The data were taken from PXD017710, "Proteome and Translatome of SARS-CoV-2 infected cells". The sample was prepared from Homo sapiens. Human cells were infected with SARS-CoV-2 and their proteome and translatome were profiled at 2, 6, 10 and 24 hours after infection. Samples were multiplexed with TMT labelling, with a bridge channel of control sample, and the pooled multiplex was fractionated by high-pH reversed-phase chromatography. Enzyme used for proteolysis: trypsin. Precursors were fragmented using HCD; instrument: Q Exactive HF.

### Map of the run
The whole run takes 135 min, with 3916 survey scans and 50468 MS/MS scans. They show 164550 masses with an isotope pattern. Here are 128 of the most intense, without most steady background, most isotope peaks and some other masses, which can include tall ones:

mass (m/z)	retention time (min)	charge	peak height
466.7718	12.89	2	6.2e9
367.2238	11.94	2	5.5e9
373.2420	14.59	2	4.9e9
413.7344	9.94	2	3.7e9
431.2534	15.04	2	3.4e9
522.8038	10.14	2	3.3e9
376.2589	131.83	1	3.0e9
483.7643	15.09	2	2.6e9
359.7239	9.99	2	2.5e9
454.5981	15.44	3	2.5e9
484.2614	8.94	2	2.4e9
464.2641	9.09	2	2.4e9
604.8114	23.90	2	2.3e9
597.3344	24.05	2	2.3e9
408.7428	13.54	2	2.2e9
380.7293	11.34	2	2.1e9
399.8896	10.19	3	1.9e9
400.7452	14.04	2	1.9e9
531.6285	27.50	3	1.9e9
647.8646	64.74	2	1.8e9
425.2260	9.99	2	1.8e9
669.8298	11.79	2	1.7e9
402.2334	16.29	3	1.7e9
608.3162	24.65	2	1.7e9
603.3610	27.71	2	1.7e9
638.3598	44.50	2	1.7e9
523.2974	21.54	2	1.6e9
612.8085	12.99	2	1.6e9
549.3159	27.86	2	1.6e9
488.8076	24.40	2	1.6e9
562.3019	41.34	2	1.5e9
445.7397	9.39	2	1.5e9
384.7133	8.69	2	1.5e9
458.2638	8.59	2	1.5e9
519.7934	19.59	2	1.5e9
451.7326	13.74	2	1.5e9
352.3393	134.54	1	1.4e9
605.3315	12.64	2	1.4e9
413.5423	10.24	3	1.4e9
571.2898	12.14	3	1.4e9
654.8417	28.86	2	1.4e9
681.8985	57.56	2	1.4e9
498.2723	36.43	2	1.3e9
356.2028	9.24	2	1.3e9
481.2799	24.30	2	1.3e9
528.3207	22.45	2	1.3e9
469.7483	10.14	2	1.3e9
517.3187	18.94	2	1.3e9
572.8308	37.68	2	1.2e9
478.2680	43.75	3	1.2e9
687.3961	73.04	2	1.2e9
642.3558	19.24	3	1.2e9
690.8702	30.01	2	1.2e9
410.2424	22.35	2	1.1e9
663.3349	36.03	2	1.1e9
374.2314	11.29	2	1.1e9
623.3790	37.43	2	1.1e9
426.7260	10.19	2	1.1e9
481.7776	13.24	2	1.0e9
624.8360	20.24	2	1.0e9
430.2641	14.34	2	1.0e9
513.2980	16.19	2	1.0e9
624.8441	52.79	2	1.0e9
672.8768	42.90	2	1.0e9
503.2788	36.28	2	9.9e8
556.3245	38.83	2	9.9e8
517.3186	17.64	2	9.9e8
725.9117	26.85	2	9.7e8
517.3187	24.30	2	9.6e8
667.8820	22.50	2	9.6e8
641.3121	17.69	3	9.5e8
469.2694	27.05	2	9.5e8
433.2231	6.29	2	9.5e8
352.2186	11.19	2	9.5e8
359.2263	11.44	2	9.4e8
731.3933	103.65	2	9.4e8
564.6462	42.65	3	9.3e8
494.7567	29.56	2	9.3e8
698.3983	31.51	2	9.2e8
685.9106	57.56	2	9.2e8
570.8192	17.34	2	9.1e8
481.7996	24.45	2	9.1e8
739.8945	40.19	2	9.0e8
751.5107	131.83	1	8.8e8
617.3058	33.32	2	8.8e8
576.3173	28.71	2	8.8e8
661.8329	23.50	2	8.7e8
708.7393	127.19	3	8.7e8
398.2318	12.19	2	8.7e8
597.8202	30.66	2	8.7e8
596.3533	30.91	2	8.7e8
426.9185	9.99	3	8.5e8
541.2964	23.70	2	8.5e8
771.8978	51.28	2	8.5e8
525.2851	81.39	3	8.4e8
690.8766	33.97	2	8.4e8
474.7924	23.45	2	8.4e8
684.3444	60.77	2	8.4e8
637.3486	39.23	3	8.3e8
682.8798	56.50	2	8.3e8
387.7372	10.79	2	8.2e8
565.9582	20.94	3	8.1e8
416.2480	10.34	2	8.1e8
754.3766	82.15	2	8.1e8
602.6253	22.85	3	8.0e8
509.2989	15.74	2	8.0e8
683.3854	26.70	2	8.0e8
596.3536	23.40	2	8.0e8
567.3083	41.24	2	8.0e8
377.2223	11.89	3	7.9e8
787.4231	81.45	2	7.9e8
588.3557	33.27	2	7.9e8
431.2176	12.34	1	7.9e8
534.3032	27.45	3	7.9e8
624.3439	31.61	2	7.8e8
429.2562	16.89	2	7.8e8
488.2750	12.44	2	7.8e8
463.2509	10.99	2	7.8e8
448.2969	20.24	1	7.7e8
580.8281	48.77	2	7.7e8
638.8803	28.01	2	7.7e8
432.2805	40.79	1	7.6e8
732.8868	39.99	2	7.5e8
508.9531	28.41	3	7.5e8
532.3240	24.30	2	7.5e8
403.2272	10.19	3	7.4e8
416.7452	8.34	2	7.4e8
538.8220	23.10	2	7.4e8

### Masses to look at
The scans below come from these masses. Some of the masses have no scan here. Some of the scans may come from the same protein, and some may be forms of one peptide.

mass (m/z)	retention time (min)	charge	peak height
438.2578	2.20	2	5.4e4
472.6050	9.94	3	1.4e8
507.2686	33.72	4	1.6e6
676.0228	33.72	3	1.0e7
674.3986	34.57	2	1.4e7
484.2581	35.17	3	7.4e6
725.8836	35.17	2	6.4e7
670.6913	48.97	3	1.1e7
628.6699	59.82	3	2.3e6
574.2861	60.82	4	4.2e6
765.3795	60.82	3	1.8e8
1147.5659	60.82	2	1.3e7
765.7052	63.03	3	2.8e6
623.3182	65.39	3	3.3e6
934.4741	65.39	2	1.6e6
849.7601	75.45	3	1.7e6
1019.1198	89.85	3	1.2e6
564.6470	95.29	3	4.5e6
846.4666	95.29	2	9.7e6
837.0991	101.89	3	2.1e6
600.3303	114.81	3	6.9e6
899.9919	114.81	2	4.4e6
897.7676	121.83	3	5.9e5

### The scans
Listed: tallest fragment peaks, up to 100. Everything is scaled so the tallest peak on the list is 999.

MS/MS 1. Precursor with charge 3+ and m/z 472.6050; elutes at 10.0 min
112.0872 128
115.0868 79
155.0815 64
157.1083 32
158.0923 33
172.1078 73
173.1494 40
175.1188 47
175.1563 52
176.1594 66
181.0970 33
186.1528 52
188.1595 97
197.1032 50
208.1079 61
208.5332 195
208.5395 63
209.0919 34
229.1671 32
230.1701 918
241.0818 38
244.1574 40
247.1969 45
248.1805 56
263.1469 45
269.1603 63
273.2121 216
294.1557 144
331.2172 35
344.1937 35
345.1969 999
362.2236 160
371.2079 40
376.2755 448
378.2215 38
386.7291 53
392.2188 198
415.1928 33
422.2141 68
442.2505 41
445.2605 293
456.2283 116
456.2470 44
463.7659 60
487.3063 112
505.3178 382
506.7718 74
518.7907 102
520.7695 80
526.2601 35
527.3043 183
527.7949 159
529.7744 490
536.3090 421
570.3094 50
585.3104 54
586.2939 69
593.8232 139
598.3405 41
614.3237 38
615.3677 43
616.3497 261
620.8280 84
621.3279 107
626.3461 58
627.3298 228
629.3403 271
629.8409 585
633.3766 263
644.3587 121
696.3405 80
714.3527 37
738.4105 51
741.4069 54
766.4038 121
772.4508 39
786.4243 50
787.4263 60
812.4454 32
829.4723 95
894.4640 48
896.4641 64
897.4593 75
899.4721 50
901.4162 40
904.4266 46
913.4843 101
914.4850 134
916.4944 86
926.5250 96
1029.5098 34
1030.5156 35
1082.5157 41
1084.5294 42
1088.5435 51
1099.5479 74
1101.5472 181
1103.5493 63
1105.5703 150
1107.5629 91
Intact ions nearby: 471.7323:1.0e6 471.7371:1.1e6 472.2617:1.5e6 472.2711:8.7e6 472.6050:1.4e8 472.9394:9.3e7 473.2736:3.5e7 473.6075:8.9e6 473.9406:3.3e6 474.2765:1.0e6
Proposed sequence: [TMT6plex]-DQPGRQEK[TMT6plex]
Assignment confidence: 98%
Alternative assignments: -
Source protein: Epiplakin (EPPK1, P58107)
Explained peaks: 112.0872 (imm. R-NH3), 155.0815 (internal-PG), 230.1701 (intact tag), 244.1574 (y2-H2O 2+), 345.1969 (b1), 376.2755 (y1), 386.7291 (y4-NH3 2+), 392.2188 (b5 2+), 445.2605 (a2), 456.2283 (b2-NH3), 456.2470 (b6 2+), 463.7659 (y6-NH3 2+), 487.3063 (y2-H2O), 505.3178 (y2), 520.7695 (b7 2+), 527.3043 (y7-H2O 2+), 527.7949 (y7-NH3 2+), 536.3090 (y7 2+), 570.3094 (b3), 615.3677 (y3-H2O), 616.3497 (y3-NH3), 627.3298 (b4), 633.3766 (y3), 766.4038 (b5-NH3), 772.4508 (y4-NH3), 829.4723 (y5-NH3), 894.4640 (b6-NH3), 926.5250 (y6-NH3)

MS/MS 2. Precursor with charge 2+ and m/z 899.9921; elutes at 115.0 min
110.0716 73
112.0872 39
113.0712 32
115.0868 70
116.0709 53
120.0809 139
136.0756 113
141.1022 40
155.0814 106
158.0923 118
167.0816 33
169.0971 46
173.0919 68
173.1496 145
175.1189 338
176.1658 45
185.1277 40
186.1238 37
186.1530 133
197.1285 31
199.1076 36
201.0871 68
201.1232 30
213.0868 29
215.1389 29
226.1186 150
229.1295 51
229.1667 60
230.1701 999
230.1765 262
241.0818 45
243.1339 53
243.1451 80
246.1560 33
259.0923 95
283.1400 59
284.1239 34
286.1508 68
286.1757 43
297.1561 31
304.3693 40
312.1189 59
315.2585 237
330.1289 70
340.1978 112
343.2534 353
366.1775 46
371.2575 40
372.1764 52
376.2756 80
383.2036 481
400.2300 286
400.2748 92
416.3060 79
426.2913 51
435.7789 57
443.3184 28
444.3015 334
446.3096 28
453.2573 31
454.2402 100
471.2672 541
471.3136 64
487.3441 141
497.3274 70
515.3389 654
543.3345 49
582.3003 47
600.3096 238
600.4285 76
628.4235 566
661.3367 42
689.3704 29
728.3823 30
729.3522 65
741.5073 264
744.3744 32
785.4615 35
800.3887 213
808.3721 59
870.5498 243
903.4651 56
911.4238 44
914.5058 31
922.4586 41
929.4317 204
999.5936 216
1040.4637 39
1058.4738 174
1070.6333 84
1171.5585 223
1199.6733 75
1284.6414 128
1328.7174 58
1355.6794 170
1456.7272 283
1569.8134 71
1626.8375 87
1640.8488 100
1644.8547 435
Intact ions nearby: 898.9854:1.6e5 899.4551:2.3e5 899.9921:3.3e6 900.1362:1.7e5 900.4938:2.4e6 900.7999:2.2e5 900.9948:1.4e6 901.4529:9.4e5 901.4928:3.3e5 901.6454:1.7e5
Proposed sequence: [TMT6plex]-LTAIIEEAEEAPGAR
Assignment confidence: 99%
Alternative assignments: -
Source protein: Epiplakin (EPPK1, P58107)
Explained peaks: 112.0872 (imm. R-NH3), 141.1022 (internal-AP-CO), 155.0814 (internal-PG), 158.0923 (y1-NH3), 169.0971 (internal-AP), 173.0919 (internal-TA), 175.1189 (y1), 185.1277 (internal-AI), 201.0871 (internal-EA), 215.1389 (internal-IE-CO), 226.1186 (internal-APG), 229.1295 (y2-NH3), 230.1701 (intact tag), 241.0818 (internal-EE-H2O), 243.1339 (internal-IE), 246.1560 (y2), 259.0923 (internal-EE), 286.1508 (y3-NH3), 286.1757 (internal-TAI), 297.1561 (internal-APGA), 312.1189 (internal-EEA-H2O), 315.2585 (a1), 330.1289 (internal-EEA), 343.2534 (b1), 372.1764 (internal-IEE), 383.2036 (y4-NH3), 400.2300 (y4), 416.3060 (a2), 426.2913 (b2-H2O), 444.3015 (b2), 454.2402 (y5-NH3), 471.2672 (y5), 487.3441 (a3), 497.3274 (b3-H2O), 515.3389 (b3), 582.3003 (y6-H2O), 600.3096 (y6), 600.4285 (a4), 628.4235 (b4), 729.3522 (y7), 741.5073 (b5), 800.3887 (y8), 870.5498 (b6), 911.4238 (y9-H2O), 929.4317 (y9), 999.5936 (b7), 1040.4637 (y10-H2O), 1058.4738 (y10), 1070.6333 (b8), 1171.5585 (y11), 1199.6733 (b9), 1284.6414 (y12), 1328.7174 (b10), 1355.6794 (y13), 1456.7272 (y14)

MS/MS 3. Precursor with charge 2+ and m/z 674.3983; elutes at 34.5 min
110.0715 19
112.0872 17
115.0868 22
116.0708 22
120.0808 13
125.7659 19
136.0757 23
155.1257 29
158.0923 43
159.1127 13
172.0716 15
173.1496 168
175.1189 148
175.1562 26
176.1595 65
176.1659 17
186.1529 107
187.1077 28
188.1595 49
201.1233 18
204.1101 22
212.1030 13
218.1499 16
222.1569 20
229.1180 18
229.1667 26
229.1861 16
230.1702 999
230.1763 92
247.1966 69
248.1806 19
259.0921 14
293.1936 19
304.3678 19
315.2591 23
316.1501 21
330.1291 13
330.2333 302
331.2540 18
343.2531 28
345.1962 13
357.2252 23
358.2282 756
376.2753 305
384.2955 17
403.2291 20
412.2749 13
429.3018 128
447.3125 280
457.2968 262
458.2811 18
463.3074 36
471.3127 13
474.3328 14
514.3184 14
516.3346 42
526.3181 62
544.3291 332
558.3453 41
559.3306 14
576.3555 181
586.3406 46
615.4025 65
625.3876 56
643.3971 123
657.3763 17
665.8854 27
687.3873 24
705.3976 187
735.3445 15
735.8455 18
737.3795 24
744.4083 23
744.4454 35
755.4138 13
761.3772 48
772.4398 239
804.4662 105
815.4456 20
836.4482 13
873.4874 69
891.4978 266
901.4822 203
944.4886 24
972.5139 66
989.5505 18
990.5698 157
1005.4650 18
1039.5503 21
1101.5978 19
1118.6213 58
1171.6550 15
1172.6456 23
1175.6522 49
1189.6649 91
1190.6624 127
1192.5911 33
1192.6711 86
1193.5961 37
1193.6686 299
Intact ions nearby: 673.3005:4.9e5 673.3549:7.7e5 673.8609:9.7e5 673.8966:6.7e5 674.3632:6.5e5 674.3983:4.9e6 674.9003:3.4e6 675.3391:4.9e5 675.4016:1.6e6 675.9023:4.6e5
Proposed sequence: [TMT6plex]-QVSVEEAK[TMT6plex]
Assignment confidence: 99%
Alternative assignments: -
Source protein: Ras-related protein Ral-A (RALA, P11233)
Explained peaks: 159.1127 (internal-VS-CO), 187.1077 (internal-VS), 201.1233 (internal-VE-CO), 229.1180 (internal-VE), 230.1702 (intact tag), 259.0921 (internal-EE), 316.1501 (internal-SVE), 330.1291 (internal-EEA), 330.2333 (a1), 358.2282 (b1), 376.2753 (y1), 429.3018 (a2), 447.3125 (y2), 457.2968 (b2), 516.3346 (a3), 526.3181 (b3-H2O), 544.3291 (b3), 558.3453 (y3-H2O), 559.3306 (y3-NH3), 576.3555 (y3), 615.4025 (a4), 625.3876 (b4-H2O), 643.3971 (b4), 665.8854 (precursor-NH3 2+), 687.3873 (y4-H2O), 705.3976 (y4), 744.4454 (a5), 755.4138 (b5-NH3), 772.4398 (b5), 804.4662 (y5), 873.4874 (y6-H2O), 891.4978 (y6), 901.4822 (b6), 972.5139 (b7), 990.5698 (y7)

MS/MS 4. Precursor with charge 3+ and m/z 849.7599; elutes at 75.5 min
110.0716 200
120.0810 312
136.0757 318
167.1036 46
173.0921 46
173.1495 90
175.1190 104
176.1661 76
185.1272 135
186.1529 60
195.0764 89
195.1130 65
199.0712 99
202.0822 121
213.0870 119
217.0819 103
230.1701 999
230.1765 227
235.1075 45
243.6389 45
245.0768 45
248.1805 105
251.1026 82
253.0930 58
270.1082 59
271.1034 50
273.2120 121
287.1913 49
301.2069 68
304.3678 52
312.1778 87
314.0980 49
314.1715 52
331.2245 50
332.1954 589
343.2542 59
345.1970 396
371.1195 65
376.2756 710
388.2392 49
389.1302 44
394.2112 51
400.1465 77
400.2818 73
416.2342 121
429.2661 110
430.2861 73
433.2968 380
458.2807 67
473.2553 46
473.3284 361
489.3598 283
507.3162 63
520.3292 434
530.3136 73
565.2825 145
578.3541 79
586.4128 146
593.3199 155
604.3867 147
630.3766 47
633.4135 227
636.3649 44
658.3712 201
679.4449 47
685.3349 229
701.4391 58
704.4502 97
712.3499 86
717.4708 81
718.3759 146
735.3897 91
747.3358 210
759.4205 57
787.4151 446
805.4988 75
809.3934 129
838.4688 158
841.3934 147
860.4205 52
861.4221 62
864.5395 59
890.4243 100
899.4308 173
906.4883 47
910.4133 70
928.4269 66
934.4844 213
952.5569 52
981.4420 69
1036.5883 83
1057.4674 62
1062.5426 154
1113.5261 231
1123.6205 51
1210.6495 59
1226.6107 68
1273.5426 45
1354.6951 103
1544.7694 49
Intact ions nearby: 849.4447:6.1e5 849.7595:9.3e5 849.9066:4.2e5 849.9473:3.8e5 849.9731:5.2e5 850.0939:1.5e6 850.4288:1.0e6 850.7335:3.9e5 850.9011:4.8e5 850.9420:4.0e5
Proposed sequence: [TMT6plex]-AQTQEFQGSEDYETALSGK[TMT6plex]
Assignment confidence: 99%
Alternative assignments: -
Source protein: CDK5 regulatory subunit-associated protein 2 (CDK5RAP2, Q96SN8)
Explained peaks: 120.0810 (imm. F), 136.0757 (imm. Y), 230.1701 (intact tag), 273.2120 (a1), 301.2069 (b1), 376.2756 (y1), 389.1302 (internal-GSED), 429.2661 (b2), 433.2968 (y2), 520.3292 (y3), 530.3136 (b3), 630.3766 (a4), 633.4135 (y4), 658.3712 (b4), 704.4502 (y5), 759.4205 (a5), 787.4151 (b5), 805.4988 (y6), 906.4883 (a6), 934.4844 (b6), 1062.5426 (b7)

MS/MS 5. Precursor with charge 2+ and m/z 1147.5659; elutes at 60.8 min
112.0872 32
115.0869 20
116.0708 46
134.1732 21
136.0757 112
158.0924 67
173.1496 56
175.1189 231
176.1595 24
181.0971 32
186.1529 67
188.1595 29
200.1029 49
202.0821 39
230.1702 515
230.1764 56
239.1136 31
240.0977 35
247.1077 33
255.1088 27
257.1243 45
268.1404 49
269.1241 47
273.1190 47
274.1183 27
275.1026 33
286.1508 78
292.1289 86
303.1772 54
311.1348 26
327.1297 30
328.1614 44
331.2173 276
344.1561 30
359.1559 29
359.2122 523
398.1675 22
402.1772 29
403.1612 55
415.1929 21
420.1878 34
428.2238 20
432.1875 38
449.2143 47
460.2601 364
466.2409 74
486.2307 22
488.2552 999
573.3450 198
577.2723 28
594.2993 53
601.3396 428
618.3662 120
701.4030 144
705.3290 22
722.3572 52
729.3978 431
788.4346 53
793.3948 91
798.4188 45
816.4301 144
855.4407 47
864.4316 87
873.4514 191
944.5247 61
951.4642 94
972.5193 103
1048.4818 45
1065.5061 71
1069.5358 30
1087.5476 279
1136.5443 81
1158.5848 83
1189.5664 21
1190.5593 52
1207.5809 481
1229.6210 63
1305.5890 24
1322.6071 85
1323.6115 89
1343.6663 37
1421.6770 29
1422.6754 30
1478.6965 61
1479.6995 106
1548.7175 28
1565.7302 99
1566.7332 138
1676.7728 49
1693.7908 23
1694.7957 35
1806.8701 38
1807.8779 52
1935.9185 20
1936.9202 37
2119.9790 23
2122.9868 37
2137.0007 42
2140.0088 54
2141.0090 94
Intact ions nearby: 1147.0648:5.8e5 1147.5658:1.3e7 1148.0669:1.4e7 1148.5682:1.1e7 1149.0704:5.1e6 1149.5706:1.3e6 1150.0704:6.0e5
Proposed sequence: [TMT6plex]-EELQSGVDAANSAAQQYQR
Assignment confidence: 99%
Alternative assignments: -
Source protein: Ras GTPase-activating-like protein IQGAP1 (IQGAP1, P46940)
Explained peaks: 112.0872 (imm. R-NH3), 136.0757 (imm. Y), 158.0924 (y1-NH3), 175.1189 (y1), 200.1029 (internal-AQ), 202.0821 (internal-NS), 230.1702 (intact tag), 255.1088 (internal-QSG-H2O), 257.1243 (internal-QQ), 273.1190 (internal-QSG), 286.1508 (y2-NH3), 292.1289 (internal-QY), 303.1772 (y2), 328.1614 (internal-AQQ), 331.2173 (a1), 344.1561 (internal-AANS), 359.1559 (internal-SGVD), 359.2122 (b1), 420.1878 (internal-QQY), 449.2143 (y3-NH3), 460.2601 (a2), 466.2409 (y3), 488.2552 (b2), 573.3450 (a3), 577.2723 (y4-NH3), 594.2993 (y4), 601.3396 (b3), 701.4030 (a4), 705.3290 (y5-NH3), 722.3572 (y5), 729.3978 (b4), 788.4346 (a5), 793.3948 (y6), 798.4188 (b5-H2O), 816.4301 (b5), 855.4407 (b6-H2O), 864.4316 (y7), 873.4514 (b6), 944.5247 (a7), 951.4642 (y8), 972.5193 (b7), 1048.4818 (y9-NH3), 1065.5061 (y9), 1069.5358 (b8-H2O), 1087.5476 (b8), 1136.5443 (y10), 1158.5848 (b9), 1189.5664 (y11-H2O), 1190.5593 (y11-NH3), 1207.5809 (y11), 1229.6210 (b10), 1305.5890 (y12-NH3), 1322.6071 (y12), 1323.6115 (y12 isotope), 1343.6663 (b11), 1421.6770 (y13), 1422.6754 (y13 isotope), 1478.6965 (y14), 1479.6995 (y14 isotope), 1565.7302 (y15), 1566.7332 (y15 isotope), 1676.7728 (y16-NH3), 1693.7908 (y16), 1694.7957 (y16 isotope), 1806.8701 (y17), 1807.8779 (y17 isotope), 1935.9185 (y18), 1936.9202 (y18 isotope)

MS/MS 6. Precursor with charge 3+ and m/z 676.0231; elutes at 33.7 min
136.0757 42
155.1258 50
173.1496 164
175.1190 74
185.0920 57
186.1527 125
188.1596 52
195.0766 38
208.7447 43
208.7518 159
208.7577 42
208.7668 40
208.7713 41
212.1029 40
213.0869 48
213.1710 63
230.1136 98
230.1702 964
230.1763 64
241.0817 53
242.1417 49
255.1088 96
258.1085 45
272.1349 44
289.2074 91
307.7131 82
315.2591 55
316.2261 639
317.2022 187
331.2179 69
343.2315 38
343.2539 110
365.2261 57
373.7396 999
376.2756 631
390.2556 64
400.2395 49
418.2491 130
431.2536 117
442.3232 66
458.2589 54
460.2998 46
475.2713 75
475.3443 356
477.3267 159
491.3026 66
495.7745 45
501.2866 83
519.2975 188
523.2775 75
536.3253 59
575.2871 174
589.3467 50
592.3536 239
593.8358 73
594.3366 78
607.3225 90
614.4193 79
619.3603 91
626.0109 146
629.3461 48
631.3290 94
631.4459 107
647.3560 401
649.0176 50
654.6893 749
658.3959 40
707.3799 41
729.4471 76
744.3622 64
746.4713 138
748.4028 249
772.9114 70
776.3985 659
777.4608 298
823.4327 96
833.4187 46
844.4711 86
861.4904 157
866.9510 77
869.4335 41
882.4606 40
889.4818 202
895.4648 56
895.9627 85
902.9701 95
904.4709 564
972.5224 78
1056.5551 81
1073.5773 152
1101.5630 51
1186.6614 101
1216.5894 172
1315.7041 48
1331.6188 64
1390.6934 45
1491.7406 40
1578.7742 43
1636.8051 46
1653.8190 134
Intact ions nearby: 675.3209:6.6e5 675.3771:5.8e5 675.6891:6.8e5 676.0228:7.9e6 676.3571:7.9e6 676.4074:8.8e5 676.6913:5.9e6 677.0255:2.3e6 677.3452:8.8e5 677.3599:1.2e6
Proposed sequence: [TMT6plex]-STTQELM[Oxidation]EDDRVK[TMT6plex]
Assignment confidence: 99%
Alternative assignments: -
Source protein: Epiplakin (EPPK1, P58107)
Explained peaks: 212.1029 (internal-TQ-H2O), 230.1136 (internal-TQ), 230.1702 (intact tag), 258.1085 (internal-QE), 272.1349 (internal-DR), 289.2074 (a1), 307.7131 (y3-NH3 2+), 316.2261 (y3 2+), 317.2022 (b1), 365.2261 (y4-NH3 2+), 373.7396 (y4 2+), 376.2756 (y1), 390.2556 (a2), 400.2395 (b2-H2O), 418.2491 (b2), 431.2536 (y5 2+), 475.3443 (y2), 491.3026 (a3), 495.7745 (y6 2+), 501.2866 (b3-H2O), 519.2975 (b3), 614.4193 (y3-NH3), 619.3603 (a4), 629.3461 (b4-H2O), 631.4459 (y3), 647.3560 (b4), 654.6893 (precursor-CH4SO 3+), 729.4471 (y4-NH3), 746.4713 (y4), 748.4028 (a5), 776.3985 (b5), 844.4711 (y5-NH3), 861.4904 (a6), 889.4818 (b6), 972.5224 (y6-H2O), 1073.5773 (y7-CH4SO), 1101.5630 (b8-CH4SO), 1186.6614 (y8-CH4SO), 1216.5894 (b9-CH4SO), 1315.7041 (y9-CH4SO), 1331.6188 (b10-CH4SO)

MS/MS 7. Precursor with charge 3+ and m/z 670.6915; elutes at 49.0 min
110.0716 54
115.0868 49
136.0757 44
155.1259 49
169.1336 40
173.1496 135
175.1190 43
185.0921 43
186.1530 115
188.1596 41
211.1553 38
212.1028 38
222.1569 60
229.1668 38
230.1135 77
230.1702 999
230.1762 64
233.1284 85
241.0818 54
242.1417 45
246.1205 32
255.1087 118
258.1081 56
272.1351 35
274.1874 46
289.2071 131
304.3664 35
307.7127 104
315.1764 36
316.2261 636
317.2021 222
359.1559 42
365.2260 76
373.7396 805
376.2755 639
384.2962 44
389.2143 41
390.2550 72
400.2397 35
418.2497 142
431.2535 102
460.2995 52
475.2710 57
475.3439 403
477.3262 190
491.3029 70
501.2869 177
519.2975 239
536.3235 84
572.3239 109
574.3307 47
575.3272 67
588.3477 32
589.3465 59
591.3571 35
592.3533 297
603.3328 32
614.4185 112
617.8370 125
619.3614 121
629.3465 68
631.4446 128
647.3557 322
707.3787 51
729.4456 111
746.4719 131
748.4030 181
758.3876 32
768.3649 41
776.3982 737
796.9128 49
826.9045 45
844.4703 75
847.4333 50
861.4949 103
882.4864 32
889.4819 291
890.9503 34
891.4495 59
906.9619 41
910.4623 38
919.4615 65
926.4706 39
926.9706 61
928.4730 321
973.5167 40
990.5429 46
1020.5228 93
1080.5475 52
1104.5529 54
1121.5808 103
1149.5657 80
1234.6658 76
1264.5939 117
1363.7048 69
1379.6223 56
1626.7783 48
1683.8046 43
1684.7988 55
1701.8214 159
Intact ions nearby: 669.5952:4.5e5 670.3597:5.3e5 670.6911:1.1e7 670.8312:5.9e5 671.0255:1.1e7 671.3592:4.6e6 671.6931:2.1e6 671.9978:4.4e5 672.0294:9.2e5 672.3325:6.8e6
Against scan 6, the neutral mass is about 15.99 Da lighter. Shared peaks include scan 6's b6, y1, y2, y3, y3 2+, y4, y4 2+ and y5 2+.
Proposed sequence: [TMT6plex]-STTQELMEDDRVK[TMT6plex]
Assignment confidence: 99%
Alternative assignments: -
Source protein: Epiplakin (EPPK1, P58107)
Explained peaks: 212.1028 (internal-TQ-H2O), 230.1135 (internal-TQ), 230.1702 (intact tag), 258.1081 (internal-QE), 272.1351 (internal-DR), 289.2071 (a1), 307.7127 (y3-NH3 2+), 316.2261 (y3 2+), 317.2021 (b1), 359.1559 (internal-TQE), 365.2260 (y4-NH3 2+), 373.7396 (y4 2+), 376.2755 (y1), 390.2550 (a2), 400.2397 (b2-H2O), 418.2497 (b2), 431.2535 (y5 2+), 475.3439 (y2), 491.3029 (a3), 501.2869 (b3-H2O), 519.2975 (b3), 614.4185 (y3-NH3), 617.8370 (y8 2+), 619.3614 (a4), 629.3465 (b4-H2O), 631.4446 (y3), 647.3557 (b4), 729.4456 (y4-NH3), 746.4719 (y4), 748.4030 (a5), 758.3876 (b5-H2O), 768.3649 (b11 2+), 776.3982 (b5), 796.9128 (y11 2+), 844.4703 (y5-NH3), 847.4333 (y12 2+), 861.4949 (y5), 889.4819 (b6), 973.5167 (y6-NH3), 990.5429 (y6), 1020.5228 (b7), 1104.5529 (y7-NH3), 1121.5808 (y7), 1149.5657 (b8), 1234.6658 (y8), 1264.5939 (b9), 1363.7048 (y9), 1379.6223 (b10)

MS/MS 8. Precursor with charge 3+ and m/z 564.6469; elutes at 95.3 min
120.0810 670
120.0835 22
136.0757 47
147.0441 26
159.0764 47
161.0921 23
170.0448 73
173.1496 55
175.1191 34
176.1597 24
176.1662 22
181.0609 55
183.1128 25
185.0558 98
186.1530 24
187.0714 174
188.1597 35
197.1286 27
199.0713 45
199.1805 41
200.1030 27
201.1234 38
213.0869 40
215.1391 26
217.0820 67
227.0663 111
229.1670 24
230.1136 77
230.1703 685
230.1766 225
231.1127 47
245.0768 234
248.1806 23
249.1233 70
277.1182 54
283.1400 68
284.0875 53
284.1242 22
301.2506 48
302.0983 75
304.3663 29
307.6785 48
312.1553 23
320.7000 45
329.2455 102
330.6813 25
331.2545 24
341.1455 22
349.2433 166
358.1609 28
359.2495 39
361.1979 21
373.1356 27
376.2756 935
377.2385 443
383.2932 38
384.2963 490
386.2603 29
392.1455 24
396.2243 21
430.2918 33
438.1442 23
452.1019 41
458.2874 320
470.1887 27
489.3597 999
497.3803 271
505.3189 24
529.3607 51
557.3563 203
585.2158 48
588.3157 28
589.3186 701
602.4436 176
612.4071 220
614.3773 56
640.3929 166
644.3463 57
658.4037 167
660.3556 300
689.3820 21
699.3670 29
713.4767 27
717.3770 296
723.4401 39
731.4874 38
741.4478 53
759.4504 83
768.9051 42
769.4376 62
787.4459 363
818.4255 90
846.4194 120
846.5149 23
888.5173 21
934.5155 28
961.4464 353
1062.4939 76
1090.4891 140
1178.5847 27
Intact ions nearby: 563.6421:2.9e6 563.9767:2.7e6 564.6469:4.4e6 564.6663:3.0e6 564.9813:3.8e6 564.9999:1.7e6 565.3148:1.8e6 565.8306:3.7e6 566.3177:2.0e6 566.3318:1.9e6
Proposed sequence: [TMT6plex]-FPDAGEDELLK[TMT6plex]
Assignment confidence: 99%
Alternative assignments: -
Source protein: Ras GTPase-activating-like protein IQGAP1 (IQGAP1, P46940)
Explained peaks: 120.0810 (imm. F), 159.0764 (internal-DA-CO), 187.0714 (internal-DA), 213.0869 (internal-PD), 217.0820 (internal-ED-CO), 227.0663 (internal-ED-H2O), 230.1703 (intact tag), 245.0768 (internal-ED), 284.0875 (internal-GED-H2O), 284.1242 (internal-PDA), 302.0983 (internal-GED), 341.1455 (internal-PDAG), 349.2433 (a1), 358.1609 (internal-DEL), 359.2495 (y1-NH3), 373.1356 (internal-DAGE), 376.2756 (y1), 377.2385 (b1), 470.1887 (internal-PDAGE), 489.3597 (y2), 585.2158 (internal-PDAGED), 589.3186 (b3), 602.4436 (y3), 660.3556 (b4), 689.3820 (a5), 699.3670 (b5-H2O), 713.4767 (y4-H2O), 717.3770 (b5), 731.4874 (y4), 818.4255 (a6), 846.4194 (b6), 846.5149 (y5), 961.4464 (b7), 1062.4939 (a8), 1090.4891 (b8)

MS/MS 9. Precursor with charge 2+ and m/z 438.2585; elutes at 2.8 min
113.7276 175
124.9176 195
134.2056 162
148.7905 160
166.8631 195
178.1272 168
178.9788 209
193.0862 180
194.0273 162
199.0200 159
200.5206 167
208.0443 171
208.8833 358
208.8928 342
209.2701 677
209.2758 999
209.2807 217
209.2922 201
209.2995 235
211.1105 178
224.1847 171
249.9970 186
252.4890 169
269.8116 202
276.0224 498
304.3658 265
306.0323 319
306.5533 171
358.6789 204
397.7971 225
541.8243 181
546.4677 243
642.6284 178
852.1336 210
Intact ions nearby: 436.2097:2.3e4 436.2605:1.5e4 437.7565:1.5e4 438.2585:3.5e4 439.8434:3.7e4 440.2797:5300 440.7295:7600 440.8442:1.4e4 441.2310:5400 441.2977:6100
Proposed sequence: unidentified

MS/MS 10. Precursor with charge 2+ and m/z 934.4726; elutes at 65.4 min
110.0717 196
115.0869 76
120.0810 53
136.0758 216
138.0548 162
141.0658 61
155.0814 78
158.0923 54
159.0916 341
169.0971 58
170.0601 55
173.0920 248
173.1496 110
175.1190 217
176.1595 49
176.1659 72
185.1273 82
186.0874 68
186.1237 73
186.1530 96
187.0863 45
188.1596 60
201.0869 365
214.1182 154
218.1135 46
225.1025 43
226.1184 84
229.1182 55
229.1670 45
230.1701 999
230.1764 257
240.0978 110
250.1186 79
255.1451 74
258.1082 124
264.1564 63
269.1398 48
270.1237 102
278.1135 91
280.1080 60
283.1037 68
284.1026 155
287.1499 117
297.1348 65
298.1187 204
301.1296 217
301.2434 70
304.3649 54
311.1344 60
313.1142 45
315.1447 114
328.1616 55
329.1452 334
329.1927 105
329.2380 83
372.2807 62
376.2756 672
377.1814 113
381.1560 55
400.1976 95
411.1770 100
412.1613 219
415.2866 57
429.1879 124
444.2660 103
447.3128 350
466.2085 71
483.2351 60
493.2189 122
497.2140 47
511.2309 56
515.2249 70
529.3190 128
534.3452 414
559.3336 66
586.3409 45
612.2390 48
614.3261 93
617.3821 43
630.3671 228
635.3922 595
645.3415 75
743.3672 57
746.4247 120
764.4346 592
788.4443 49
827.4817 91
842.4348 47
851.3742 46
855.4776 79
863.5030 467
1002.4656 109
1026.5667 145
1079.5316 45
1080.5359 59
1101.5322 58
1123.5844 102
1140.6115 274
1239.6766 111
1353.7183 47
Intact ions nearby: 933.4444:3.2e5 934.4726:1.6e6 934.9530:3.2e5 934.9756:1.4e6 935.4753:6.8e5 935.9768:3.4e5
Proposed sequence: AEQWNVNYVETSAK[TMT6plex]
Assignment confidence: 99%
Alternative assignments: -
Source protein: Ras-related protein Ral-A (RALA, P11233)
Explained peaks: 136.0758 (imm. Y), 159.0916 (imm. W), 173.0920 (a2), 186.1237 (internal-NV-CO), 201.0869 (b2), 214.1182 (internal-NV), 229.1182 (internal-VE), 230.1701 (intact tag), 240.0978 (internal-EQ-H2O), 250.1186 (internal-NY-CO), 258.1082 (internal-EQ), 278.1135 (internal-NY), 287.1499 (internal-QW-CO), 301.1296 (internal-WN), 311.1344 (b3-H2O), 315.1447 (internal-QW), 328.1616 (internal-NVN), 329.1452 (b3), 376.2756 (y1), 377.1814 (internal-VNY), 400.1976 (internal-WNV), 429.1879 (internal-QWN), 447.3128 (y2), 497.2140 (b4-H2O), 515.2249 (b4), 534.3452 (y3), 612.2390 (b5-NH3), 617.3821 (y4-H2O), 635.3922 (y4), 746.4247 (y5-H2O), 764.4346 (y5), 863.5030 (y6), 1026.5667 (y7), 1123.5844 (y8-NH3), 1140.6115 (y8), 1239.6766 (y9), 1353.7183 (y10)

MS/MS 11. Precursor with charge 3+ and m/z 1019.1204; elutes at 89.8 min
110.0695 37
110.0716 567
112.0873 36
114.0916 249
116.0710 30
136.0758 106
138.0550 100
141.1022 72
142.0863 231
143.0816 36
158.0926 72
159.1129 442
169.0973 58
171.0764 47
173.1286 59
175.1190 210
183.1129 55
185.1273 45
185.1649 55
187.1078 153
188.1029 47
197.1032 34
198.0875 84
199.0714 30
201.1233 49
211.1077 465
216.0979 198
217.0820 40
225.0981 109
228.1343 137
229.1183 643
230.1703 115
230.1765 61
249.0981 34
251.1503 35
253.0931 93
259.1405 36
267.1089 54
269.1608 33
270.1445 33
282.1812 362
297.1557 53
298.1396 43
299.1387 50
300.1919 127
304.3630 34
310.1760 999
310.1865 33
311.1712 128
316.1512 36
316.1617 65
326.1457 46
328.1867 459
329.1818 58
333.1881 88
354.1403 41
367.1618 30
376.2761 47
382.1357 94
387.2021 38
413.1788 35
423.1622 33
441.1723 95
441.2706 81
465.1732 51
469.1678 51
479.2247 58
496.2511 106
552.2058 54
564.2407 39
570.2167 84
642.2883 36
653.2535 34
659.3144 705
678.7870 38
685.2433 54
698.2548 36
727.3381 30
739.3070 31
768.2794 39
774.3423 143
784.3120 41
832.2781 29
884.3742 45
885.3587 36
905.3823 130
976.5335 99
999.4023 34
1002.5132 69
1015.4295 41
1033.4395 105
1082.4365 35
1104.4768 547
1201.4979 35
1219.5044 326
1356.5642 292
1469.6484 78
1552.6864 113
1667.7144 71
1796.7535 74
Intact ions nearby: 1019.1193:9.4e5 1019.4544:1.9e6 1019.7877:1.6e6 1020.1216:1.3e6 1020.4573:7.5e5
Proposed sequence: [Acetyl]-VSVINTVDTSHEDM[Oxidation]IHDAQMDYYGTR
Assignment confidence: 99%
Alternative assignments: -
Source protein: Protein SEC13 homolog (SEC13, P55735)
Explained peaks: 110.0716 (imm. H), 112.0873 (imm. R-NH3), 114.0916 (a1), 136.0758 (imm. Y), 142.0863 (b1), 158.0926 (y1-NH3), 159.1129 (internal-SV-CO), 169.0973 (internal-SV-H2O), 175.1190 (y1), 187.1078 (internal-SV), 188.1029 (internal-NT-CO), 197.1032 (internal-SH-CO), 198.0875 (internal-NT-H2O), 199.0714 (internal-DT-H2O), 201.1233 (a2), 211.1077 (b2-H2O), 216.0979 (internal-NT), 217.0820 (internal-DT), 225.0981 (internal-SH), 228.1343 (internal-IN), 229.1183 (b2), 249.0981 (internal-HE-H2O), 251.1503 (internal-IH), 253.0931 (internal-HD), 259.1405 (y2-NH3), 267.1089 (internal-HE), 298.1396 (internal-TVD-H2O), 300.1919 (a3), 310.1760 (b3-H2O), 311.1712 (internal-INT-H2O), 316.1512 (internal-TVD), 316.1617 (y3-NH3), 326.1457 (internal-TSH), 328.1867 (b3), 329.1818 (internal-INT), 333.1881 (y3), 354.1403 (internal-SHE), 382.1357 (internal-HED), 441.1723 (internal-DTSH), 441.2706 (b4), 469.1678 (internal-SHED), 479.2247 (y4-NH3), 496.2511 (y4), 642.2883 (y5-NH3), 659.3144 (y5), 678.7870 (y11 2+), 774.3423 (y6), 905.3823 (y7), 999.4023 (y16 2+), 1015.4295 (y8-H2O), 1033.4395 (y8), 1104.4768 (y9), 1201.4979 (y10-H2O), 1219.5044 (y10), 1356.5642 (y11), 1469.6484 (y12), 1552.6864 (y13-CH4SO), 1667.7144 (y14-CH4SO), 1796.7535 (y15-CH4SO)

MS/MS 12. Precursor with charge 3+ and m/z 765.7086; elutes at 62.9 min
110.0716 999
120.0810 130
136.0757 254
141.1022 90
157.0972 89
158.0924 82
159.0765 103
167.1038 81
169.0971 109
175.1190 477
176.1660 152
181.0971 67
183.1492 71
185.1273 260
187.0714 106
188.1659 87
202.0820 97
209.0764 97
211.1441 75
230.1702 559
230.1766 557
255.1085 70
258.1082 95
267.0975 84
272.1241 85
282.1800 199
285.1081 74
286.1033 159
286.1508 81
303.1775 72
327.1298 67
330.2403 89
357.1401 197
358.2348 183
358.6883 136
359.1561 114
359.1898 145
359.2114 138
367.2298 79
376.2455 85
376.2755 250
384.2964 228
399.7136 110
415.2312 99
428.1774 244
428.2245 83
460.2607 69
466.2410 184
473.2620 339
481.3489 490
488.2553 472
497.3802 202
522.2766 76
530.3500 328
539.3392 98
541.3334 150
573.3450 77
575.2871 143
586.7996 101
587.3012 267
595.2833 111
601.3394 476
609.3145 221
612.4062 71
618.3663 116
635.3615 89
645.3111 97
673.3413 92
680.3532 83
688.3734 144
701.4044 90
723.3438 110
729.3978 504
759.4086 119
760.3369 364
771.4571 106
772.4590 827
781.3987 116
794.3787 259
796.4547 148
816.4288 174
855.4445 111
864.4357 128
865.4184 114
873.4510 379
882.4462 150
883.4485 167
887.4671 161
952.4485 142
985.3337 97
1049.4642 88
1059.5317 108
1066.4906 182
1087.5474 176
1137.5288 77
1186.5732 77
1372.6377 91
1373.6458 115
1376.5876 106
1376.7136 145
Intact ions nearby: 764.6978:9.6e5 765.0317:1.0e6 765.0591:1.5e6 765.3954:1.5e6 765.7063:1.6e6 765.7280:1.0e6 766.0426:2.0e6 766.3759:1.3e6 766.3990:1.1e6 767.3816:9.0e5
Against scan 5, the neutral mass is about 0.99 Da heavier. Recurring here: scan 5's b3, b4, b5, b6, b8, y1, y2 and y3. Shifted by that mass: that scan's y4 to 595.2833, y5 to 723.3438, y6 to 794.3787, y7 to 865.4184, y8 to 952.4485.
Proposed sequence: [TMT6plex]-EELQSGVDAANSAAQQ[Deamidated]YQR
Assignment confidence: 95%
Alternative assignments: -
Source protein: Ras GTPase-activating-like protein IQGAP1 (IQGAP1, P46940)
Explained peaks: 136.0757 (imm. Y), 158.0924 (y1-NH3), 175.1190 (y1), 230.1702 (intact tag), 258.1082 (internal-DAA), 272.1241 (internal-GVD), 286.1508 (y2-NH3), 303.1775 (y2), 359.1561 (internal-SGVD), 359.2114 (b1), 460.2607 (a2), 466.2410 (y3), 488.2553 (b2), 573.3450 (a3), 595.2833 (y4), 601.3394 (b3), 701.4044 (a4), 723.3438 (y5), 729.3978 (b4), 794.3787 (y6), 816.4288 (b5), 855.4445 (b6-H2O), 865.4184 (y7), 873.4510 (b6), 952.4485 (y8), 1049.4642 (y9-NH3), 1066.4906 (y9), 1087.5474 (b8), 1137.5288 (y10)

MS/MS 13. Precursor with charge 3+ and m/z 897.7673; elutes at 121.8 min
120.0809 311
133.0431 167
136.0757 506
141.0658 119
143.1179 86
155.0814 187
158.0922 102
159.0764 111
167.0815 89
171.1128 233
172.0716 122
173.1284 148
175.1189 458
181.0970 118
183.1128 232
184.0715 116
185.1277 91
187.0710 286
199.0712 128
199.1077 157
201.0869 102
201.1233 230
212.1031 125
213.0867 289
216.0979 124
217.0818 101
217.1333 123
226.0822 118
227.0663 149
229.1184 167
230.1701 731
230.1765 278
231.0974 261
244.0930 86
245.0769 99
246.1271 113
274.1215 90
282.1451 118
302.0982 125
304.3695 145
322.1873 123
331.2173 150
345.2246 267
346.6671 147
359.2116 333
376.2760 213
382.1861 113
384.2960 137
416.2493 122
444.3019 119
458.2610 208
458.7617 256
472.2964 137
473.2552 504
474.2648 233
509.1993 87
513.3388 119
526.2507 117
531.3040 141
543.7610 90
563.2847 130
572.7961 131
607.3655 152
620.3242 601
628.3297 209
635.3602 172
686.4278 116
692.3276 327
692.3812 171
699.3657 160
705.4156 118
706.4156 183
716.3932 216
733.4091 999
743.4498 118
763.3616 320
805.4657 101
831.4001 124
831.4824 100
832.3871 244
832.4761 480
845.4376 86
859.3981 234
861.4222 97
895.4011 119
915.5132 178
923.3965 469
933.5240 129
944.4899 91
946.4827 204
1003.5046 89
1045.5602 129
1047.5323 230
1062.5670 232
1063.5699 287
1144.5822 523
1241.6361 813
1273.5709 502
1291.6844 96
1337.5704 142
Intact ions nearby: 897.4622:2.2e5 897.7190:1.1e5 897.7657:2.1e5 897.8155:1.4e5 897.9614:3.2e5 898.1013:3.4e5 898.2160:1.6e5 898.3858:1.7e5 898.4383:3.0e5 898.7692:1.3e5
Proposed sequence: [TMT6plex]-WM[Oxidation]EAC[Carbamidomethyl]LGEDLPPTTELEEGLR
Assignment confidence: 99%
Alternative assignments: -
Source protein: Ras GTPase-activating-like protein IQGAP1 (IQGAP1, P46940)
Explained peaks: 133.0431 (imm. C(cam)), 158.0922 (y1-NH3), 175.1189 (y1), 230.1701 (intact tag), 302.0982 (internal-GED), 345.2246 (y3), 416.2493 (b1), 474.2648 (y4), 526.2507 (internal-PPTTE), 563.2847 (b2), 572.7961 (y10 2+), 628.3297 (b3-CH4SO), 692.3276 (b3), 699.3657 (y6-NH3), 716.3932 (y6), 763.3616 (b4), 845.4376 (y7), 859.3981 (b5-CH4SO), 895.4011 (a5), 923.3965 (b5), 946.4827 (y8), 1047.5323 (y9), 1144.5822 (y10), 1241.6361 (y11), 1273.5709 (b9-CH4SO), 1337.5704 (b9)

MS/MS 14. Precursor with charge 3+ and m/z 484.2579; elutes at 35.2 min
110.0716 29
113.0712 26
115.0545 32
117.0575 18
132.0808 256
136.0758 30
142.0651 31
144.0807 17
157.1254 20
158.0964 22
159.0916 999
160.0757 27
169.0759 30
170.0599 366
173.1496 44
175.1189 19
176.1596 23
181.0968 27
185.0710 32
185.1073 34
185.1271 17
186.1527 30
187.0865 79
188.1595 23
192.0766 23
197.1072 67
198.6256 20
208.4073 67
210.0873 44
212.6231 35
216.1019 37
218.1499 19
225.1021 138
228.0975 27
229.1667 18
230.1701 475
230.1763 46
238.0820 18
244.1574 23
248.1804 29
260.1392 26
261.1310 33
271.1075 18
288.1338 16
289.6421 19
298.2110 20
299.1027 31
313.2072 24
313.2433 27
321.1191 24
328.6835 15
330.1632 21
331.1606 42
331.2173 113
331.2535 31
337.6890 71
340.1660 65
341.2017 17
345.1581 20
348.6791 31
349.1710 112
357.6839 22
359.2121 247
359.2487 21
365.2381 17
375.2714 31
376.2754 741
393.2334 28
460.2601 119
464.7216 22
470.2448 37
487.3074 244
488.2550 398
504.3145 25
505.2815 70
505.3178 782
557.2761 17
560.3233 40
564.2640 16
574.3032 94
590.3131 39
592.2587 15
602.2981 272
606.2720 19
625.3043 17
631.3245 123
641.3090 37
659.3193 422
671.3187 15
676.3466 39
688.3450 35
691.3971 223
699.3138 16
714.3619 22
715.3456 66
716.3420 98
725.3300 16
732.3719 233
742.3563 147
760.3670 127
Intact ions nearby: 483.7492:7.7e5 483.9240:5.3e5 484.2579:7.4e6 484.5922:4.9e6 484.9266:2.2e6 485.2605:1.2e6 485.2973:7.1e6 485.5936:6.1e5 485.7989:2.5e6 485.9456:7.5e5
Proposed sequence: [TMT6plex]-EENGTWEK[TMT6plex]
Assignment confidence: 99%
Alternative assignments: -
Source protein: Protein SEC13 homolog (SEC13, P55735)
Explained peaks: 159.0916 (imm. W), 230.1701 (intact tag), 244.1574 (y2-H2O 2+), 260.1392 (internal-TW-CO), 288.1338 (internal-TW), 331.2173 (a1), 337.6890 (y3-NH3 2+), 345.1581 (internal-GTW), 359.2121 (b1), 359.2487 (y1-NH3), 376.2754 (y1), 460.2601 (a2), 470.2448 (b2-H2O), 487.3074 (y2-H2O), 488.2550 (b2), 505.3178 (y2), 574.3032 (a3), 602.2981 (b3), 631.3245 (a4), 641.3090 (b4-H2O), 659.3193 (b4), 691.3971 (y3), 732.3719 (a5), 742.3563 (b5-H2O), 760.3670 (b5)

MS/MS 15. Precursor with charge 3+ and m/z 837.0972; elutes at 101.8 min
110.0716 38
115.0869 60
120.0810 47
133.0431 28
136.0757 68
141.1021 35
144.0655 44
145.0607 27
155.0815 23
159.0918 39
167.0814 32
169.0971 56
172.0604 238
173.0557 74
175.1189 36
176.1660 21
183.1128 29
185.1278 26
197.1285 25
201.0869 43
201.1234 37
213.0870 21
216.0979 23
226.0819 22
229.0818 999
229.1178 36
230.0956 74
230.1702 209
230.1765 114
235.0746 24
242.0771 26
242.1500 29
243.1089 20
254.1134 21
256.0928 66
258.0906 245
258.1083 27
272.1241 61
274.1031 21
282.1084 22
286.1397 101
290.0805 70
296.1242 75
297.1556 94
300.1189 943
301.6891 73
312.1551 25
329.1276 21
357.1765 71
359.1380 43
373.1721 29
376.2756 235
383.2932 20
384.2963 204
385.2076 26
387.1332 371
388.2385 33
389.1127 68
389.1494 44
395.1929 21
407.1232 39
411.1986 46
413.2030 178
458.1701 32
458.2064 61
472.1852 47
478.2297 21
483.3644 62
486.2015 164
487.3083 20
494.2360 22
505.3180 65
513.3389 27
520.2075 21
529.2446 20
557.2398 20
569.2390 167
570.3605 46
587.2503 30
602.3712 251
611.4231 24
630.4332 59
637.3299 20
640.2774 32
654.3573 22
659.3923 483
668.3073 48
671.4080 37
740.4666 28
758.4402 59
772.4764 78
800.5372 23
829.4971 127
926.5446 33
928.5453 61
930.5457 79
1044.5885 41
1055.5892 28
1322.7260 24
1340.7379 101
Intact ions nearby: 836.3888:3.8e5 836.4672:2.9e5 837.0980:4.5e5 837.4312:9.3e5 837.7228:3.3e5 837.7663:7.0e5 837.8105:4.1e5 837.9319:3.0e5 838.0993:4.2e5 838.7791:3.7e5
Proposed sequence: not identified

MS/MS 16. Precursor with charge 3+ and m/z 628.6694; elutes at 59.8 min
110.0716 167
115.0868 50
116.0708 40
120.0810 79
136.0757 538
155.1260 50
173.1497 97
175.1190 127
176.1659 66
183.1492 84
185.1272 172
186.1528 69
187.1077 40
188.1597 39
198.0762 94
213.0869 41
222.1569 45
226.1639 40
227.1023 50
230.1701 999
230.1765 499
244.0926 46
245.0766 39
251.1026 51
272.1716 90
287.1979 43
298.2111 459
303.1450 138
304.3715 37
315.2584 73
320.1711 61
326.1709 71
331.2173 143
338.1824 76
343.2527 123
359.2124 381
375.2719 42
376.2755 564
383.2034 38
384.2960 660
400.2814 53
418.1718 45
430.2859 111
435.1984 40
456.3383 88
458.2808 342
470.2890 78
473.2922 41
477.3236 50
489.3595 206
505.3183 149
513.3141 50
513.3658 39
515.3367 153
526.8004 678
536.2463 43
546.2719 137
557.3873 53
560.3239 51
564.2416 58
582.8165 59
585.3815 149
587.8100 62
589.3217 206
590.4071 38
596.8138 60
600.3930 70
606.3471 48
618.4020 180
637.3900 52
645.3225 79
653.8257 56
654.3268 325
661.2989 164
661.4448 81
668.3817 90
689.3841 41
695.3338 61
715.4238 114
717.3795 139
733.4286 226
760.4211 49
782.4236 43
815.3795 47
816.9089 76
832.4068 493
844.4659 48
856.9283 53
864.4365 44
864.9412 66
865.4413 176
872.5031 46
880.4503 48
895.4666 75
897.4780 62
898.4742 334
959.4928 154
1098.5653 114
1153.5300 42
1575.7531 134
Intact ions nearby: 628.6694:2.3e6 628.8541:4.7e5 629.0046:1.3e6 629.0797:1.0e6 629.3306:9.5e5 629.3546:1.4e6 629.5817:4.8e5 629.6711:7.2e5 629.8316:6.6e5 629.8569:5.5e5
Proposed sequence: [TMT6plex]-EVMQDYRDELK[TMT6plex]
Assignment confidence: 99%
Alternative assignments: -
Source protein: Condensin-2 complex subunit D3 (NCAPD3, P42695)
Explained peaks: 136.0757 (imm. Y), 230.1701 (intact tag), 331.2173 (a1), 359.2124 (b1), 376.2755 (y1), 430.2859 (a2), 435.1984 (internal-DYR), 458.2808 (b2), 489.3595 (y2), 526.8004 (y6 2+), 564.2416 (internal-YRDE), 589.3217 (b3), 600.3930 (y3-H2O), 618.4020 (y3), 689.3841 (a4), 715.4238 (y4-H2O), 717.3795 (b4), 733.4286 (y4), 815.3795 (b5-NH3), 832.4068 (b5), 872.5031 (y5-NH3)

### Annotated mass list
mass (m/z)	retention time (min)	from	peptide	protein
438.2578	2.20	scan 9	no label	-
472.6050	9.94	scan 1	[TMT6plex]-DQPGRQEK[TMT6plex]	EPPK1
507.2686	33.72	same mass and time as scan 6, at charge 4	[TMT6plex]-STTQELM[Oxidation]EDDRVK[TMT6plex]	EPPK1
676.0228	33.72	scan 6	[TMT6plex]-STTQELM[Oxidation]EDDRVK[TMT6plex]	EPPK1
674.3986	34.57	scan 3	[TMT6plex]-QVSVEEAK[TMT6plex]	RALA
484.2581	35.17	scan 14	[TMT6plex]-EENGTWEK[TMT6plex]	SEC13
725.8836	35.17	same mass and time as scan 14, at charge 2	[TMT6plex]-EENGTWEK[TMT6plex]	SEC13
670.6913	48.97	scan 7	[TMT6plex]-STTQELMEDDRVK[TMT6plex]	EPPK1
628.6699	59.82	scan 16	[TMT6plex]-EVMQDYRDELK[TMT6plex]	NCAPD3
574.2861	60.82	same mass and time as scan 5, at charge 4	[TMT6plex]-EELQSGVDAANSAAQQYQR	IQGAP1
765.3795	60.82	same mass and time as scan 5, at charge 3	[TMT6plex]-EELQSGVDAANSAAQQYQR	IQGAP1
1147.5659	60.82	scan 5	[TMT6plex]-EELQSGVDAANSAAQQYQR	IQGAP1
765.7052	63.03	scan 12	[TMT6plex]-EELQSGVDAANSAAQQ[Deamidated]YQR	IQGAP1
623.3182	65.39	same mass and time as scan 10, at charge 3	AEQWNVNYVETSAK[TMT6plex]	RALA
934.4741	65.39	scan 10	AEQWNVNYVETSAK[TMT6plex]	RALA
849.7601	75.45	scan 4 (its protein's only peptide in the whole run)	[TMT6plex]-AQTQEFQGSEDYETALSGK[TMT6plex]	CDK5RAP2 (rests on one peptide)
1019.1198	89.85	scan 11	[Acetyl]-VSVINTVDTSHEDM[Oxidation]IHDAQMDYYGTR	SEC13
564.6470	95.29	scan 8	[TMT6plex]-FPDAGEDELLK[TMT6plex]	IQGAP1
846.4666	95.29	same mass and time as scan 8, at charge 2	[TMT6plex]-FPDAGEDELLK[TMT6plex]	IQGAP1
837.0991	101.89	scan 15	no label	-
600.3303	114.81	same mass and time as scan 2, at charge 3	[TMT6plex]-LTAIIEEAEEAPGAR	EPPK1
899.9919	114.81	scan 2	[TMT6plex]-LTAIIEEAEEAPGAR	EPPK1
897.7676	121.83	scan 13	[TMT6plex]-WM[Oxidation]EAC[Carbamidomethyl]LGEDLPPTTELEEGLR	IQGAP1

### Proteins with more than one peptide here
- Scans 1, 2, 6 and 7: 3 peptides of Epiplakin (EPPK1, P58107). These scans cover residues 2205-2217, 2235-2242 and 2571-2585 of its 5088 residues.
- Scans 3 and 10: 2 peptides of Ras-related protein Ral-A (RALA, P11233). These scans cover residues 136-143 and 146-159 of its 206 residues.
- Scans 5, 8, 12 and 13: 3 peptides of Ras GTPase-activating-like protein IQGAP1 (IQGAP1, P46940). These scans cover residues 53-73, 369-387 and 1175-1185 of its 1657 residues.
- Scans 11 and 14: 2 peptides of Protein SEC13 homolog (SEC13, P55735). These scans cover residues 2-27 and 88-95 of its 322 residues.